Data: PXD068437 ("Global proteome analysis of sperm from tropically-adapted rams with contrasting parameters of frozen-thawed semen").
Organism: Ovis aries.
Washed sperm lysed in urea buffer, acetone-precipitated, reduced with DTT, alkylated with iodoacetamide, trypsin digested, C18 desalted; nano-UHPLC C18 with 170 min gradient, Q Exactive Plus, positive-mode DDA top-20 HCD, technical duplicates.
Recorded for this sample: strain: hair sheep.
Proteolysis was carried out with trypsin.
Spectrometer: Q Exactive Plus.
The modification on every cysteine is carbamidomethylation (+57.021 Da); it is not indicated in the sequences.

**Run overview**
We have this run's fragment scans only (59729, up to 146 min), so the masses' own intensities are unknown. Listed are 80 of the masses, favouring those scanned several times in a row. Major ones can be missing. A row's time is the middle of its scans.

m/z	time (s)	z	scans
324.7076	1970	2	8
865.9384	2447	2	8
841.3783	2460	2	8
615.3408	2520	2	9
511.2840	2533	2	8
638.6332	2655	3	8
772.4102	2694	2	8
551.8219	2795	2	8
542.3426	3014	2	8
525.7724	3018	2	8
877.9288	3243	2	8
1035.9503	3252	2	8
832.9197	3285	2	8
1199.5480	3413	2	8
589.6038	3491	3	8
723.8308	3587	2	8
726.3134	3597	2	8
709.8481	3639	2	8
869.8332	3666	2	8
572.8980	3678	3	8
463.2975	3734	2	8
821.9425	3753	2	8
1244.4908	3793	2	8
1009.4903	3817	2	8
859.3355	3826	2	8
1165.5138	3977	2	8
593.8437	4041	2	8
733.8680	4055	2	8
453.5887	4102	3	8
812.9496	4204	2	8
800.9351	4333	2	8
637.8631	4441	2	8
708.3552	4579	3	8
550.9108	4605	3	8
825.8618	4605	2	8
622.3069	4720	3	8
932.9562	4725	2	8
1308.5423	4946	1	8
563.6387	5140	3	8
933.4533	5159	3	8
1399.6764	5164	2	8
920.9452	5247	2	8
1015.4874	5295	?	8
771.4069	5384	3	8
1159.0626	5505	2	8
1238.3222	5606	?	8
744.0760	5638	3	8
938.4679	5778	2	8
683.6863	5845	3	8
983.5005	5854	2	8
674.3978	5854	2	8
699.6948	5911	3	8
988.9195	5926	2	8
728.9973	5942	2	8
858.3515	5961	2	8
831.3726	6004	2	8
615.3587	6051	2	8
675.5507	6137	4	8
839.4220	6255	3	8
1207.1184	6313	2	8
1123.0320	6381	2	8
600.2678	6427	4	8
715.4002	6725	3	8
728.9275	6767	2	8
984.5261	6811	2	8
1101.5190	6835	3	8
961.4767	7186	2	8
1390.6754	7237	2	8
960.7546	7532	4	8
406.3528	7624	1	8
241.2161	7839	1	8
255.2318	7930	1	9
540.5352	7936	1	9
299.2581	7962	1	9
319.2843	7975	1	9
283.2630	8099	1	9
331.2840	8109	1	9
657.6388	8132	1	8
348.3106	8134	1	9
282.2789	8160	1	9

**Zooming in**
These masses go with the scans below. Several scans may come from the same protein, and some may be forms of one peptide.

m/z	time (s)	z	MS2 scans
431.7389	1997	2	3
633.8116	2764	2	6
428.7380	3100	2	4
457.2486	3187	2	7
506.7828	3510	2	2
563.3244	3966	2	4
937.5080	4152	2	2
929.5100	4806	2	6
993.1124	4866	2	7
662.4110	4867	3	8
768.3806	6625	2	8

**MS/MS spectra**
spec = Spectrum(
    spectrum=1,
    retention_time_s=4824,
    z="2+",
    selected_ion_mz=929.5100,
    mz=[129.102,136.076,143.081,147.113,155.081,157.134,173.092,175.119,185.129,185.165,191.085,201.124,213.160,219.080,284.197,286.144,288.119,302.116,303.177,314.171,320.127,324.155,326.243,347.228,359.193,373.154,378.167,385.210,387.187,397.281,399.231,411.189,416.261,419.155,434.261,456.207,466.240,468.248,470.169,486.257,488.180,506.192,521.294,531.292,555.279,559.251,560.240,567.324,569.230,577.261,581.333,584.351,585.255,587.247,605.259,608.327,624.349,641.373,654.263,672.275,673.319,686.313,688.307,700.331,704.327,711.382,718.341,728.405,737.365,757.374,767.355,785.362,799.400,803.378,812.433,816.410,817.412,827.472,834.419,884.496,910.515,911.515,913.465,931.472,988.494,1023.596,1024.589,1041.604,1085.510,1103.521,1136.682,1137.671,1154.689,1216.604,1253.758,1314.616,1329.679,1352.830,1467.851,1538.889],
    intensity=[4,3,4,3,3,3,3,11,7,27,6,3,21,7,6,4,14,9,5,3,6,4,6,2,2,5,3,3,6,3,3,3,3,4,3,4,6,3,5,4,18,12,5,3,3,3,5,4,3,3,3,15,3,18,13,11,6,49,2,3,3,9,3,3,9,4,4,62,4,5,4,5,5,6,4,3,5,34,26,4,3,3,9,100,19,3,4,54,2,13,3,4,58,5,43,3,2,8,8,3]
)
Assignments: internal-GP at 155.081, internal-AL-CO at 157.134, internal-TA at 173.092, y1 at 175.119, internal-AL at 185.129, internal-VL-CO at 185.165, a2 at 191.085, internal-TV at 201.124, internal-VL at 213.160, b2 at 219.080, internal-TAD at 288.119, b3-H2O at 302.116, y2 at 303.177, internal-DVV at 314.171, b3 at 320.127, internal-VLL at 326.243, b4-H2O at 373.154, internal-ADVV at 385.210, internal-TADV at 387.187, y3-NH3 at 399.231, y3 at 416.261, b5-H2O at 488.180, b5 at 506.192, y5-NH3 at 567.324, a6 at 577.261, y5 at 584.351, b6-H2O at 587.247, b6 at 605.259, y6-NH3 at 624.349, y6 at 641.373, b7-H2O at 686.313, b7 at 704.327, y7-NH3 at 711.382, y7 at 728.405, b8-H2O at 799.400, b8 at 817.412, y8 at 827.472, y9-H2O at 910.515, y9-H2O iso1 at 911.515, y10-H2O at 1023.596, y10 at 1041.604, y11-H2O at 1136.682, y11-NH3 at 1137.671, y11 at 1154.689, y12 at 1253.758, y13 at 1352.830, y14 at 1467.851, y15 at 1538.889
Suggested sequence: SMTADVVLLTVSGPALQR
Reliability: 0.99
Could also be: none in contention

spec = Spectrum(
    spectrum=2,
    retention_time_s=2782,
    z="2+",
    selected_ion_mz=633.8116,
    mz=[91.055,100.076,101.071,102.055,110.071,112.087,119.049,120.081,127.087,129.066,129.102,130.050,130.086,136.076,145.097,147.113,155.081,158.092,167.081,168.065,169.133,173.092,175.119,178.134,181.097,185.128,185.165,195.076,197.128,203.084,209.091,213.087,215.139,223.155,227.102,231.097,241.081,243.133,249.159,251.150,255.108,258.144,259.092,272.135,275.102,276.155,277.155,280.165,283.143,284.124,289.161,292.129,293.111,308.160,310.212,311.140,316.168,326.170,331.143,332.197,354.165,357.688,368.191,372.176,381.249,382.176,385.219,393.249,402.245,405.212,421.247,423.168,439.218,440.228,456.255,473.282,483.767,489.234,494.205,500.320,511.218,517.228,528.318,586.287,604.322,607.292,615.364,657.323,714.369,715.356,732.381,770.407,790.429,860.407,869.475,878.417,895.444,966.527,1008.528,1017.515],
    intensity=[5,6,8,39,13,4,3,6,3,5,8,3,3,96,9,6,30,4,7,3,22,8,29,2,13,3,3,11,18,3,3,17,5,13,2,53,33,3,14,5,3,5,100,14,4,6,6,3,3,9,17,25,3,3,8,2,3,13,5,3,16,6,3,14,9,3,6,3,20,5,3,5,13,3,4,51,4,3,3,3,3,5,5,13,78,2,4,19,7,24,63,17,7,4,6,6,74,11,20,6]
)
Assignments: Q immonium at 101.071, a1 at 102.055, R-NH3 immonium at 112.087, Y immonium at 136.076, y1-NH3 at 158.092, y1 at 175.119, internal-AL at 185.128, internal-MA at 203.084, internal-EI-CO at 215.139, a2 at 231.097, b2-H2O at 241.081, internal-EI at 243.133, internal-IY-CO at 249.159, b2 at 259.092, y2-NH3 at 272.135, internal-IY at 277.155, y2 at 289.161, internal-YQ at 292.129, internal-MAL at 316.168, internal-QMA at 331.143, b3-H2O at 354.165, b3 at 372.176, y3-NH3 at 385.219, y3 at 402.245, internal-IYQ at 405.212, internal-YQM at 423.168, y4-NH3 at 456.255, y4 at 473.282, internal-YQMA at 494.205, b4-H2O at 517.228, y5 at 604.322, y6-NH3 at 715.356, y6 at 732.381, y7-NH3 at 878.417, y7 at 895.444, y8 at 1008.528
Suggested sequence: EEIYQMALNR
Reliability: 0.99
Could also be: none in contention

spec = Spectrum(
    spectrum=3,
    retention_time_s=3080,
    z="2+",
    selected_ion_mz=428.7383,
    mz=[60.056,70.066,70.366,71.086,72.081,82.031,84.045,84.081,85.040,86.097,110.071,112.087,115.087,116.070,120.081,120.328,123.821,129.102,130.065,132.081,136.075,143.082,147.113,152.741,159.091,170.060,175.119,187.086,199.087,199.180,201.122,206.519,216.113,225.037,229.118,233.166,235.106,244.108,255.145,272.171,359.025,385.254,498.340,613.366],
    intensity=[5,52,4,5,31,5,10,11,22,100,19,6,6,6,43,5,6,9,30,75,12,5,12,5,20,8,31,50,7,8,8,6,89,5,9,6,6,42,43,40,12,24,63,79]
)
Assignments: P immonium at 70.066, L/I immonium at 86.097, R-NH3 immonium at 112.087, W immonium at 159.091, y1 at 175.119, internal-DL-CO at 201.122, a2 at 216.113, internal-DL at 229.118, b2 at 244.108, y2-NH3 at 255.145, y2 at 272.171, y3 at 385.254, y4 at 498.340, y5 at 613.366
Suggested sequence: GWDLLPR
Reliability: 0.99
Could also be: none in contention

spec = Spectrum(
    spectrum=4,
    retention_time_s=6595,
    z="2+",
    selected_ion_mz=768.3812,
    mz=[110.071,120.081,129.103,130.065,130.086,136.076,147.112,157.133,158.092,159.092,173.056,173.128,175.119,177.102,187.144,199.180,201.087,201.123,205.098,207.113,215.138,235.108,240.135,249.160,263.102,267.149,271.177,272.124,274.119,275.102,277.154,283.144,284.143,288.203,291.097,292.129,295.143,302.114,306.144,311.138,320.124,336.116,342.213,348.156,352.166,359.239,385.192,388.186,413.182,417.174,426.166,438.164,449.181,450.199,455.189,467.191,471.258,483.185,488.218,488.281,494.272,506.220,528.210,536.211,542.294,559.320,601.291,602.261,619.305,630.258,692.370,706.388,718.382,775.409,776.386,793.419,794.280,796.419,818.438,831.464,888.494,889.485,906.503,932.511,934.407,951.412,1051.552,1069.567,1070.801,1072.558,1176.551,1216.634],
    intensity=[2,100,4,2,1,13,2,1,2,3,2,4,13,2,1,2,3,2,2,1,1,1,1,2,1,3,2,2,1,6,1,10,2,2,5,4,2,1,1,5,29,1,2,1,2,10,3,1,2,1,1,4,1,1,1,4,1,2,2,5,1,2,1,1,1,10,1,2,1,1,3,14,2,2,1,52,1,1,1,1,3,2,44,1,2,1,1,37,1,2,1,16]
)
Assignments: F immonium at 120.081, Y immonium at 136.076, y1-NH3 at 158.092, b2 at 173.056, internal-LS-CO at 173.128, y1 at 175.119, internal-GF-CO at 177.102, internal-AE at 201.087, internal-LS at 201.123, internal-GF at 205.098, internal-SF-CO at 207.113, internal-SF at 235.108, internal-YL-CO at 249.160, internal-FF-CO at 267.149, y2-NH3 at 271.177, internal-AEA at 272.124, internal-YL at 277.154, internal-FY-CO at 283.144, y2 at 288.203, a3 at 292.129, internal-FF at 295.143, b3-H2O at 302.114, internal-SFA at 306.144, internal-FY at 311.138, b3 at 320.124, y3-NH3 at 342.213, internal-FAE at 348.156, internal-GFF at 352.166, y3 at 359.239, b4-H2O at 449.181, b4 at 467.191, y4-NH3 at 471.258, y4 at 488.281, y5-NH3 at 542.294, y5 at 559.320, a5 at 602.261, b5 at 630.258, y6 at 706.388, y7-H2O at 775.409, y7-NH3 at 776.386, y7 at 793.419, y8-H2O at 888.494, y8-NH3 at 889.485, y8 at 906.503, y9-H2O at 1051.552, y9 at 1069.567, y10 at 1216.634
Suggested sequence: DGFFYLSFAEALR
Reliability: 0.99
Could also be: none in contention

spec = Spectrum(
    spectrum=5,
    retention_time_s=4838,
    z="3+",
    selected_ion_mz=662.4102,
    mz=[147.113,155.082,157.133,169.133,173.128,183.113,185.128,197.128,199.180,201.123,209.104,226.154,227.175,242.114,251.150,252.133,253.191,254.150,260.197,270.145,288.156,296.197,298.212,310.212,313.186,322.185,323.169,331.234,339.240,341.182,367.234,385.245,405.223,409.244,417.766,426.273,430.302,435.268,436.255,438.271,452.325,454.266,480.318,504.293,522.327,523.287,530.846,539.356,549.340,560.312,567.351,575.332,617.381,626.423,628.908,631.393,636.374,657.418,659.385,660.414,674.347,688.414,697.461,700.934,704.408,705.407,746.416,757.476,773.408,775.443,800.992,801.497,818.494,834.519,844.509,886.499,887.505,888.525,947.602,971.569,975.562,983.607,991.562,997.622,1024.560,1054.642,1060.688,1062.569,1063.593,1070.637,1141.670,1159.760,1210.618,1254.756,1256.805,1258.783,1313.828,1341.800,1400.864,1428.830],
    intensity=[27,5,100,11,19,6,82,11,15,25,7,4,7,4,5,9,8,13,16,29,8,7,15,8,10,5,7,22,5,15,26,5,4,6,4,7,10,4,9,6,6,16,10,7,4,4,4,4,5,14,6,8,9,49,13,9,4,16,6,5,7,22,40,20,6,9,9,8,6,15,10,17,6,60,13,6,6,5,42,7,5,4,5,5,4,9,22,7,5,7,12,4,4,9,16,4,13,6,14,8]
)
Assignments: y1 at 147.113, internal-GP at 155.082, a2 at 157.133, internal-PV-CO at 169.133, internal-LS-CO at 173.128, internal-LS-H2O at 183.113, b2 at 185.128, internal-PV at 197.128, internal-LL-CO at 199.180, internal-LS at 201.123, internal-HA at 209.104, internal-LL at 227.175, internal-SGP at 242.114, internal-LH at 251.150, internal-GPV at 254.150, y2 at 260.197, internal-LSS-H2O at 270.145, internal-LSS at 288.156, internal-PVV at 296.197, b3 at 298.212, internal-PVL at 310.212, internal-LHA at 322.185, y3 at 331.234, internal-SGPV at 341.182, b4-H2O at 367.234, b4 at 385.245, internal-HAPV at 405.223, y8 2+ at 417.766, y4 at 430.302, internal-LLHA at 435.268, b5-H2O at 454.266, internal-PVVAI at 480.318, y10 2+ at 530.846, b6-H2O at 567.351, y6 at 626.423, y12 2+ at 628.908, internal-PVLLHA at 631.393, y13 2+ at 657.418, y7 at 697.461, y14 2+ at 700.934, y15 2+ at 757.476, y16 2+ at 800.992, y16 2+ iso1 at 801.497, y8 at 834.519, y17 2+ at 844.509, y9 at 947.602, y10 at 1060.688, y11 at 1159.760, y12 at 1256.805, y13 at 1313.828, b14-H2O at 1341.800, y14 at 1400.864
Suggested sequence: ALLSSLSGPVLLHAPVVAIK
Reliability: 0.99
Could also be: none in contention

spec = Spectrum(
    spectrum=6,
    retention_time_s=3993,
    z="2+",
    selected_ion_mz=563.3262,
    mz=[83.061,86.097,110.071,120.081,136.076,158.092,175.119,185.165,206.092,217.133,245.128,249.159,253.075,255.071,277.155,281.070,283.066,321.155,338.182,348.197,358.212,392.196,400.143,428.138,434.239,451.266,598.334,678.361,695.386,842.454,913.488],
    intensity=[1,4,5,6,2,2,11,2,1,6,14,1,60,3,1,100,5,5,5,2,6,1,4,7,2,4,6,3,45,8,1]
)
Assignments: L/I immonium at 86.097, y1-NH3 at 158.092, y1 at 175.119, a2 at 185.165, y8 at 913.488
Suggested sequence: IVGGWDLLPR
Reliability: 0.60
Could also be: none in contention

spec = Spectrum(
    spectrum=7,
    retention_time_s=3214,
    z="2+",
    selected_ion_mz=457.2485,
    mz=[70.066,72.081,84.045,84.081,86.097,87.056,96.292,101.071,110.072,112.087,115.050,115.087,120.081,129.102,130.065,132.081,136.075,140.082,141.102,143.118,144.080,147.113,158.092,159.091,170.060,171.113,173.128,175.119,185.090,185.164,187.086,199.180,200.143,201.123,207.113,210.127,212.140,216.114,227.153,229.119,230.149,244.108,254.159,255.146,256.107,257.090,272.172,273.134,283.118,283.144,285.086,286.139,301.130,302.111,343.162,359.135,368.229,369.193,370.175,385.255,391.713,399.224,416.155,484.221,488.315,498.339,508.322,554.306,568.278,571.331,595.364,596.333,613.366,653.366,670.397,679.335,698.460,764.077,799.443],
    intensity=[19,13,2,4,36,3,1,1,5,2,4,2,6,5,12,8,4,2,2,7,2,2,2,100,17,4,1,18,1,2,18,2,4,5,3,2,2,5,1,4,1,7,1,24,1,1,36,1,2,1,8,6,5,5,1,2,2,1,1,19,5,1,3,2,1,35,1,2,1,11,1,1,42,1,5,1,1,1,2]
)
Against scan 3, this peptide measures about 57.02 Da heavier. Shared peaks include that scan's y1, y2, y3, y4 and y5. Moved by the same mass: scan 3's b2 to 301.130 (b3 here).
Assignments: P immonium at 70.066, L/I immonium at 86.097, a2 at 87.056, R-NH3 immonium at 112.087, b2 at 115.050, y1-NH3 at 158.092, W immonium at 159.091, y1 at 175.119, internal-DL-CO at 201.123, internal-GW-CO at 216.114, internal-DL at 229.119, internal-GW at 244.108, y2-H2O at 254.159, y2-NH3 at 255.146, y2 at 272.172, a3 at 273.134, b3-H2O at 283.118, b3 at 301.130, internal-WD at 302.111, internal-GWD at 359.135, y3-NH3 at 368.229, y3 at 385.255, y6-NH3 2+ at 391.713, b4 at 416.155, y4 at 498.339, y5 at 613.366, y6 at 799.443
Suggested sequence: GGWDLLPR
Reliability: 0.99
Could also be: none in contention

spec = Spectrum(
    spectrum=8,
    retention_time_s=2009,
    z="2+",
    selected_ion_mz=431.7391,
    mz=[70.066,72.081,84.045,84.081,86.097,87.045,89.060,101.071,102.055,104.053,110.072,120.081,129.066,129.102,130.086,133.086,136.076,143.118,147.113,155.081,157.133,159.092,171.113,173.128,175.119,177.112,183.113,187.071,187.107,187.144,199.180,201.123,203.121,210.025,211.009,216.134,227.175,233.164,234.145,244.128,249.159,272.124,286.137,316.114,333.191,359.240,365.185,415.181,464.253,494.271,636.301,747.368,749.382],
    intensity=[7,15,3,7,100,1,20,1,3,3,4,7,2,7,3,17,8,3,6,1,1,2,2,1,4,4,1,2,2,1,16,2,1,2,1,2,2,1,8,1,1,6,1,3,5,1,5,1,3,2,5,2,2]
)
Assignments: V immonium at 72.081, K-NH3 immonium at 84.081, L/I immonium at 86.097, M immonium at 104.053, y1-H2O at 129.102, y1-NH3 at 130.086, internal-LG-CO at 143.118, y1 at 147.113, internal-LG at 171.113, a2 at 199.180, y2-H2O at 216.134, b2 at 227.175, y2 at 234.145, internal-GDV at 272.124, internal-LGD at 286.137, y3 at 365.185, y4 at 464.253, y6 at 636.301, y7 at 749.382
Suggested sequence: LLGDVMSK
Reliability: 0.99
Could also be: none in contention

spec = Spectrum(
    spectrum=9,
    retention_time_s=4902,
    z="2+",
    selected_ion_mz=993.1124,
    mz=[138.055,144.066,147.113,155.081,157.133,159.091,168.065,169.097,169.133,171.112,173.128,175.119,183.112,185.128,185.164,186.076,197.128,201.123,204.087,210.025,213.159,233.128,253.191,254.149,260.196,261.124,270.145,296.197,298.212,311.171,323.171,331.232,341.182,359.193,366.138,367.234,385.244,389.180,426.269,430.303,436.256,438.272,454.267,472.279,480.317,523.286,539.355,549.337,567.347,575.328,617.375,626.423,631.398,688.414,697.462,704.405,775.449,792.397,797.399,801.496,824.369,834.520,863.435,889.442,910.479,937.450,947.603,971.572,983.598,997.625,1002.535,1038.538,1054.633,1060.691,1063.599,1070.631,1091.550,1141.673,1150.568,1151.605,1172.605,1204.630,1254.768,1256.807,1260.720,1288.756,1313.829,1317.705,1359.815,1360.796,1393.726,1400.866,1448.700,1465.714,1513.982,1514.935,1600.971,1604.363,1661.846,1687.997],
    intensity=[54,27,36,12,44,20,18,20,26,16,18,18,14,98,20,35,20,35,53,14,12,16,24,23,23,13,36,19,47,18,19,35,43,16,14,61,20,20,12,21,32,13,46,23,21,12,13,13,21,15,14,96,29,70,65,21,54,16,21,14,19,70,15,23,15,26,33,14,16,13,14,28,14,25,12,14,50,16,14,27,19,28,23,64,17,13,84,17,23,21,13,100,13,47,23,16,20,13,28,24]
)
The same neutral mass as scan 5, in a different charge state. Shared peaks include that scan's y6, y7, y8, y9, y10, y12, y13 and y14.
Assignments: y1 at 147.113, a2 at 157.133, b2 at 185.128, internal-GPV at 254.149, y2 at 260.196, internal-PVV at 296.197, b3 at 298.212, y3 at 331.232, internal-SGPV at 341.182, b4-H2O at 367.234, b4 at 385.244, y4 at 430.303, b5-H2O at 454.267, b5 at 472.279, internal-PVVAI at 480.317, b6-H2O at 567.347, y6 at 626.423, y7 at 697.462, y8 at 834.520, y9 at 947.603, y10 at 1060.691, y12 at 1256.807, b13 at 1288.756, y13 at 1313.829, b14 at 1359.815, y14 at 1400.866, y16 at 1600.971, y17 at 1687.997
Suggested sequence: ALLSSLSGPVLLHAPVVAIK
Reliability: 0.99
Could also be: none in contention

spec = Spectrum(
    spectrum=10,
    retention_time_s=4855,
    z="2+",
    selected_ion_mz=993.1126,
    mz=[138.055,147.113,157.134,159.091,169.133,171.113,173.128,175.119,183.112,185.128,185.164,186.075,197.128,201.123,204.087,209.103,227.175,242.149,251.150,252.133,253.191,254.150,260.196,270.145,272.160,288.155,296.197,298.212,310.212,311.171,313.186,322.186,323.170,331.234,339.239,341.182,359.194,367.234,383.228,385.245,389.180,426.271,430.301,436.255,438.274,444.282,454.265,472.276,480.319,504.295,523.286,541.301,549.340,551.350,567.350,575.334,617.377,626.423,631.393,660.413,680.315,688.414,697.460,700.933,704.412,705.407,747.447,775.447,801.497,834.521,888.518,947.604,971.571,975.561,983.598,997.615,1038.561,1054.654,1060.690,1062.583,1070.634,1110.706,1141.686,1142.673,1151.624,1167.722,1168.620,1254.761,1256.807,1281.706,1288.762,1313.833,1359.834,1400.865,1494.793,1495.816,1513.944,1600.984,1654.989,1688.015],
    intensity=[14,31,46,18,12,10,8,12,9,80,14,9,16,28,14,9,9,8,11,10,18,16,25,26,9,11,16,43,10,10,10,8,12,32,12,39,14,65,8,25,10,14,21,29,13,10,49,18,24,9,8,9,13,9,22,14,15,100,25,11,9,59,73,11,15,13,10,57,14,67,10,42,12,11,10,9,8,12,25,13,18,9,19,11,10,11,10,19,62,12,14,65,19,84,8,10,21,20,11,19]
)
The same precursor as scan 9. Shared peaks include that scan's y8, y9, y10, y12, y13, y14, y16 and y17.
Assignments: y1 at 147.113, a2 at 157.134, internal-PV-CO at 169.133, internal-VA at 171.113, internal-LS-CO at 173.128, internal-LS-H2O at 183.112, b2 at 185.128, internal-PV at 197.128, internal-LS at 201.123, internal-HA at 209.103, internal-LL at 227.175, internal-LH at 251.150, internal-GPV at 254.150, y2 at 260.196, internal-LSS-H2O at 270.145, internal-LSS at 288.155, internal-PVV at 296.197, b3 at 298.212, internal-PVL at 310.212, internal-LHA at 322.186, y3 at 331.234, internal-SGPV at 341.182, b4-H2O at 367.234, b4 at 385.245, y4 at 430.301, a5 at 444.282, b5-H2O at 454.265, b5 at 472.276, internal-PVVAI at 480.319, b6-H2O at 567.350, y6 at 626.423, internal-PVLLHA at 631.393, y7 at 697.460, y14 2+ at 700.933, y8 at 834.521, y9 at 947.604, y10 at 1060.690, y12 at 1256.807, b13 at 1288.762, y13 at 1313.833, y14 at 1400.865, y15 at 1513.944, y16 at 1600.984, b17 at 1654.989, y17 at 1688.015
Suggested sequence: ALLSSLSGPVLLHAPVVAIK
Reliability: 0.99
Could also be: none in contention

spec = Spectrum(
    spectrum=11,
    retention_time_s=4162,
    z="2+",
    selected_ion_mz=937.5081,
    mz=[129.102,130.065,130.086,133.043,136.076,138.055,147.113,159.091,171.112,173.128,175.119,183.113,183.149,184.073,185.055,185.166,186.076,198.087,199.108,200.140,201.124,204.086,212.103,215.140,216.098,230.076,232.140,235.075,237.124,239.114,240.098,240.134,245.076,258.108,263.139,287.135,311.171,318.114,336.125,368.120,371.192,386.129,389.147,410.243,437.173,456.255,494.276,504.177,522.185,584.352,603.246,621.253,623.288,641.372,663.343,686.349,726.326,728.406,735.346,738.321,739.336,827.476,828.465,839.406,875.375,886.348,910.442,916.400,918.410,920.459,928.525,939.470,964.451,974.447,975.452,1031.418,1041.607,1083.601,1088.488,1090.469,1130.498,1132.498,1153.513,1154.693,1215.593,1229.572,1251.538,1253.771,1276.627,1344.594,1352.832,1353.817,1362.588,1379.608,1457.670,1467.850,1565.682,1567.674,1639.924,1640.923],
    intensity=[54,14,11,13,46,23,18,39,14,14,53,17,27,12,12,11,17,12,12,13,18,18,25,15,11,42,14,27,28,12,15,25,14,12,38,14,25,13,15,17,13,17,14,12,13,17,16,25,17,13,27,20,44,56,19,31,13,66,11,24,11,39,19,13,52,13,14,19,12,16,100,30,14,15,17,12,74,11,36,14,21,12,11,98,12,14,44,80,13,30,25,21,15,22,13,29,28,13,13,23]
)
Relative to scan 1, the neutral mass is about 16.00 Da heavier. Recurring here: scan 1's y6, y7, y8, y10, y11, y12, y13 and y14. Moved by the same mass: scan 1's b2 to 235.075, b3 to 336.125, b5 to 522.185, b6 to 621.253.
Assignments: y1 at 175.119, b2 at 235.075, b3-H2O at 318.114, b3 at 336.125, b4-H2O at 389.147, internal-PALQ at 410.243, y9-NH3 2+ at 456.255, b5-H2O at 504.177, b5 at 522.185, y5 at 584.352, b6-H2O at 603.246, b6 at 621.253, y6 at 641.372, y7 at 728.406, y8 at 827.476, y9 at 928.525, y10 at 1041.607, y11 at 1154.693, y12 at 1253.771, y13 at 1352.832, y14 at 1467.850, y16 at 1639.924, y16 iso1 at 1640.923
Suggested sequence: SM(ox)TADVVLLTVSGPALQR
Reliability: 0.99
Could also be: none in contention

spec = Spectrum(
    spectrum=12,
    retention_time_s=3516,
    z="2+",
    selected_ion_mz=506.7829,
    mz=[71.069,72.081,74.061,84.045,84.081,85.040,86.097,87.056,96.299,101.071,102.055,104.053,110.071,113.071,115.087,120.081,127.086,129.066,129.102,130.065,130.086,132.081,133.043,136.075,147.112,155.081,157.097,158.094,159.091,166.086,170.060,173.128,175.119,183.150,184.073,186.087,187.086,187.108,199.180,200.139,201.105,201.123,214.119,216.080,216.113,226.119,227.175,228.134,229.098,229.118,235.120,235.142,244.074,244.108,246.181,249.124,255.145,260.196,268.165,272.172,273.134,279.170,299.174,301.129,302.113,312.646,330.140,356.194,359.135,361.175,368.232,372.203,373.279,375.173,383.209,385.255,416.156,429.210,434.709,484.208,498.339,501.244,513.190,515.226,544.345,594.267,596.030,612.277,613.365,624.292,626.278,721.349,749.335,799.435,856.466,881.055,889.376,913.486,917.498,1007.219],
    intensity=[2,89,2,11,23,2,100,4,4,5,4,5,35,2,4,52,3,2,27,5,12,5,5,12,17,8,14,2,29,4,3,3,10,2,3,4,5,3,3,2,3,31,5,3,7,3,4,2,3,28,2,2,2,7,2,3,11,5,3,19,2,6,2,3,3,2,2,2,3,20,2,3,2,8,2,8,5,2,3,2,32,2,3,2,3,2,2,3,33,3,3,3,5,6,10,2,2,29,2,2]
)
Compared with scan 7, the neutral mass is about 99.07 Da heavier. Recurring here: that scan's y1, y2, y3, y4 and y5. Moved by the same mass: that scan's b2 to 214.119 (b3 here), b4 to 515.226 (b5 here).
Assignments: V immonium at 72.081, L/I immonium at 86.097, a2 at 129.102, b2 at 157.097, y1-NH3 at 158.094, W immonium at 159.091, y1 at 175.119, internal-LL-CO at 199.180, internal-DL-CO at 201.123, b3 at 214.119, internal-GW-CO at 216.113, internal-LL at 227.175, internal-DL at 229.118, internal-GW at 244.108, y2-NH3 at 255.145, y2 at 272.172, internal-GGW at 301.129, internal-WD at 302.113, internal-GWD at 359.135, y3-NH3 at 368.232, y3 at 385.255, internal-GGWD at 416.156, y4 at 498.339, b5 at 515.226, y5 at 613.365, y7 at 856.466, y8 at 913.486
Suggested sequence: VGGWDLLPR
Reliability: 0.99
Could also be: none in contention

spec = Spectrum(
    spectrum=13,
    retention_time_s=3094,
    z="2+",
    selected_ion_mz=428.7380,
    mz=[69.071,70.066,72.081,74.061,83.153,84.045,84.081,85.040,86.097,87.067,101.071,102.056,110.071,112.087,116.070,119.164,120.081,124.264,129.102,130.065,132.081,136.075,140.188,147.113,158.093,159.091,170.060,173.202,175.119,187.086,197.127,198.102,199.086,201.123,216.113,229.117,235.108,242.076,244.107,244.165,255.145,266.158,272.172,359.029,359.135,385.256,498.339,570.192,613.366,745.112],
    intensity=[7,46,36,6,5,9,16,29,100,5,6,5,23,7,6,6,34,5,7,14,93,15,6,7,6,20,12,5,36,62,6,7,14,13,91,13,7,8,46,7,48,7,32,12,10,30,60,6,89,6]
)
The same precursor as scan 3 and at about the same time. Shared peaks include scan 3's b2, y1, y2, y3, y4 and y5.
Assignments: P immonium at 70.066, L/I immonium at 86.097, R-NH3 immonium at 112.087, y1-NH3 at 158.093, W immonium at 159.091, y1 at 175.119, internal-DL-CO at 201.123, a2 at 216.113, internal-DL at 229.117, b2 at 244.107, y2-NH3 at 255.145, y2 at 272.172, b3 at 359.135, y3 at 385.256, y4 at 498.339, y5 at 613.366
Suggested sequence: GWDLLPR
Reliability: 0.98
Could also be: none in contention

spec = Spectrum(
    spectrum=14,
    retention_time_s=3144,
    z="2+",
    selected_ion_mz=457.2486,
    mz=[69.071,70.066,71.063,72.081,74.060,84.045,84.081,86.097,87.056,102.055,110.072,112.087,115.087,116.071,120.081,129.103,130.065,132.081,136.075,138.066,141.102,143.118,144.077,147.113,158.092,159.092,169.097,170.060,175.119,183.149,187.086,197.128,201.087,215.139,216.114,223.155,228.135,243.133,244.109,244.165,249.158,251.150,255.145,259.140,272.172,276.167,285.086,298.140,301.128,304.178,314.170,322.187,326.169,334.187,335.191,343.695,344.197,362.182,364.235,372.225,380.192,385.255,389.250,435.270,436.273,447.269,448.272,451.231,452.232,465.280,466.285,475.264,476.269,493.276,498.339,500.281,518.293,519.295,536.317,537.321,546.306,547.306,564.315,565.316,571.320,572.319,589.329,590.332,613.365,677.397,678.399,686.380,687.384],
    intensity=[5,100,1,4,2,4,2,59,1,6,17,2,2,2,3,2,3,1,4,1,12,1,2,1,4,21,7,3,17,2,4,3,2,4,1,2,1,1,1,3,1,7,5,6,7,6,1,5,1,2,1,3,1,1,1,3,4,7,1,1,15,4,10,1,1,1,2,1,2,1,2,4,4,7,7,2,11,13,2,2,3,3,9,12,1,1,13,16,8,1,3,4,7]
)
Same precursor as scan 7. The peaks in common include that scan's b3, y1, y2, y3, y4 and y5.
Assignments: P immonium at 70.066, L/I immonium at 86.097, a2 at 87.056, R-NH3 immonium at 112.087, y1-NH3 at 158.092, W immonium at 159.092, y1 at 175.119, internal-GW-CO at 216.114, internal-GW at 244.109, y2-NH3 at 255.145, y2 at 272.172, b3 at 301.128, y3 at 385.255, y4 at 498.339, y5 at 613.365
Suggested sequence: GGWDLLPR
Reliability: 0.70
Could also be: none in contention

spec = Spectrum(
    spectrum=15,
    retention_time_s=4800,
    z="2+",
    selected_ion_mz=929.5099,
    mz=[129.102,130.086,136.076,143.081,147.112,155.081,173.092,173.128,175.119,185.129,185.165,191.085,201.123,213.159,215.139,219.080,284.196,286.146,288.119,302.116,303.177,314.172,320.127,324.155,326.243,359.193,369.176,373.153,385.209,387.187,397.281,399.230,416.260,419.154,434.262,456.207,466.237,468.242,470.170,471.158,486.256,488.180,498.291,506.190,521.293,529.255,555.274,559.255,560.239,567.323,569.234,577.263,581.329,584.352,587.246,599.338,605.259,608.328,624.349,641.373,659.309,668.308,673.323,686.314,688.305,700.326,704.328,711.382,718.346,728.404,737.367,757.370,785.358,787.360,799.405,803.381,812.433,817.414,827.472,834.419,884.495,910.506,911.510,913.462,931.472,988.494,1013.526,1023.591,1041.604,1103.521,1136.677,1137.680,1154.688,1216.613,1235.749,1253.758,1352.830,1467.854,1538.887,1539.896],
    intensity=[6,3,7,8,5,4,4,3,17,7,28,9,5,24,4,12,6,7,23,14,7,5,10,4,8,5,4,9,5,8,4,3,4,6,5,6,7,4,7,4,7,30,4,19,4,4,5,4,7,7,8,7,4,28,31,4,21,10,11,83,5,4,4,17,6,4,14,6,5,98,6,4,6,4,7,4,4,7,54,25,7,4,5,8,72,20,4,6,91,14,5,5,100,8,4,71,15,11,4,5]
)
The same precursor as scan 1 and at about the same time. The peaks in common include that scan's y7, y8, y10, y11, y12, y13, y14 and y15.
Assignments: internal-GP at 155.081, internal-TA at 173.092, internal-TV-CO at 173.128, y1 at 175.119, internal-AL at 185.129, internal-VL-CO at 185.165, a2 at 191.085, internal-TV at 201.123, internal-VL at 213.159, internal-LT at 215.139, b2 at 219.080, internal-TAD at 288.119, b3-H2O at 302.116, y2 at 303.177, internal-DVV at 314.172, b3 at 320.127, internal-VLL at 326.243, b4-H2O at 373.153, internal-ADVV at 385.209, internal-TADV at 387.187, y3-NH3 at 399.230, y3 at 416.260, b5-H2O at 488.180, b5 at 506.190, y5-NH3 at 567.323, a6 at 577.263, y5 at 584.352, b6-H2O at 587.246, b6 at 605.259, y6-NH3 at 624.349, y6 at 641.373, b7-H2O at 686.314, b7 at 704.328, y7-NH3 at 711.382, y7 at 728.404, b8-H2O at 799.405, b8 at 817.414, y8 at 827.472, y9-H2O at 910.506, b10-H2O at 1013.526, y10-H2O at 1023.591, y10 at 1041.604, y11-H2O at 1136.677, y11-H2O iso1 at 1137.680, y11 at 1154.688, y12-H2O at 1235.749, y12 at 1253.758, y13 at 1352.830, y14 at 1467.854, y15 at 1538.887, y15 iso1 at 1539.896
Suggested sequence: SMTADVVLLTVSGPALQR
Reliability: 0.99
Could also be: none in contention

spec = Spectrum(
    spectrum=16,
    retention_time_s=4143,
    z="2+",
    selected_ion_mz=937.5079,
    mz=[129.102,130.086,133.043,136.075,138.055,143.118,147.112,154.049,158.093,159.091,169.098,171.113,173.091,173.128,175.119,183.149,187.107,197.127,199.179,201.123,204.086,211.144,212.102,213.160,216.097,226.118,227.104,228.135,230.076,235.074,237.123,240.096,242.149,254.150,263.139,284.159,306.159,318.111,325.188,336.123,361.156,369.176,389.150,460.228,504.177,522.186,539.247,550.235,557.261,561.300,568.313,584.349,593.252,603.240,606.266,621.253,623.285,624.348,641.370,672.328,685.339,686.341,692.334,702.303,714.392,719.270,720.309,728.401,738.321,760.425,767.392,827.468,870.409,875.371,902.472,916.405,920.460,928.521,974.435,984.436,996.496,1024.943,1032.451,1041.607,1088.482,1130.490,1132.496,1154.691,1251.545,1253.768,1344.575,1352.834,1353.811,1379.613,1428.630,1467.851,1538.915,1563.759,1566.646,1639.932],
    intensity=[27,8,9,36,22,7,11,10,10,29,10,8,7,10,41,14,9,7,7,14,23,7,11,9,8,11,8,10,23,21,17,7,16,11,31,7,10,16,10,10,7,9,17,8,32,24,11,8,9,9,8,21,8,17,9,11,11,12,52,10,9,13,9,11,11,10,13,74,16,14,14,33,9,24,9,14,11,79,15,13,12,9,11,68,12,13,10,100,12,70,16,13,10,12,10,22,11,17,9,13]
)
Same precursor as scan 11 and at about the same time. Recurring here: scan 11's y8, y9, y10, y11, y12, y13, y14 and y16.
Assignments: y1-NH3 at 158.093, internal-PA at 169.098, internal-TA at 173.091, internal-TV-CO at 173.128, y1 at 175.119, internal-VS at 187.107, internal-TV at 201.123, internal-VL at 213.160, internal-GPA at 226.118, b2 at 235.074, internal-LQ at 242.149, b3-H2O at 318.111, b3 at 336.123, b4-H2O at 389.150, b5-H2O at 504.177, b5 at 522.186, y5 at 584.349, b6-H2O at 603.240, b6 at 621.253, y6-NH3 at 624.348, y6 at 641.370, b7-H2O at 702.303, b7 at 720.309, y7 at 728.401, y8 at 827.468, y9 at 928.521, y10 at 1041.607, y11 at 1154.691, y12 at 1253.768, y13 at 1352.834, y14 at 1467.851, y15 at 1538.915, y16 at 1639.932
Suggested sequence: SM(ox)TADVVLLTVSGPALQR
Reliability: 0.99
Could also be: none in contention

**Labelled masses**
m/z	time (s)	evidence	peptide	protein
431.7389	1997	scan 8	LLGDVMSK	IL4I1
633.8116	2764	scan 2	EEIYQMALNR	IL4I1
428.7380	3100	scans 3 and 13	GWDLLPR	IL4I1
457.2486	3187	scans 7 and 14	GGWDLLPR	IL4I1
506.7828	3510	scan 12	VGGWDLLPR	IL4I1
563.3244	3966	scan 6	IVGGWDLLPR (uncertain)	IL4I1, if the peptide is right
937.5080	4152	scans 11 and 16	SM(ox)TADVVLLTVSGPALQR	IL4I1
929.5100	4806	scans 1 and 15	SMTADVVLLTVSGPALQR	IL4I1
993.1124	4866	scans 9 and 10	ALLSSLSGPVLLHAPVVAIK	IL4I1
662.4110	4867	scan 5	ALLSSLSGPVLLHAPVVAIK	IL4I1
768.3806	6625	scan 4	DGFFYLSFAEALR	IL4I1

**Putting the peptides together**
- Scans 1, 2, 3, 4, 5, 7, 8, 9, 10, 11, 12, 13, 15 and 16: 8 peptides of Interleukin 4 induced 1 (IL4I1, A0AC11BKJ6). These scans cover residues 245-254, 293-313, 328-356 and 377-394 of its 641 residues. Scans 6 and 14 may belong here too.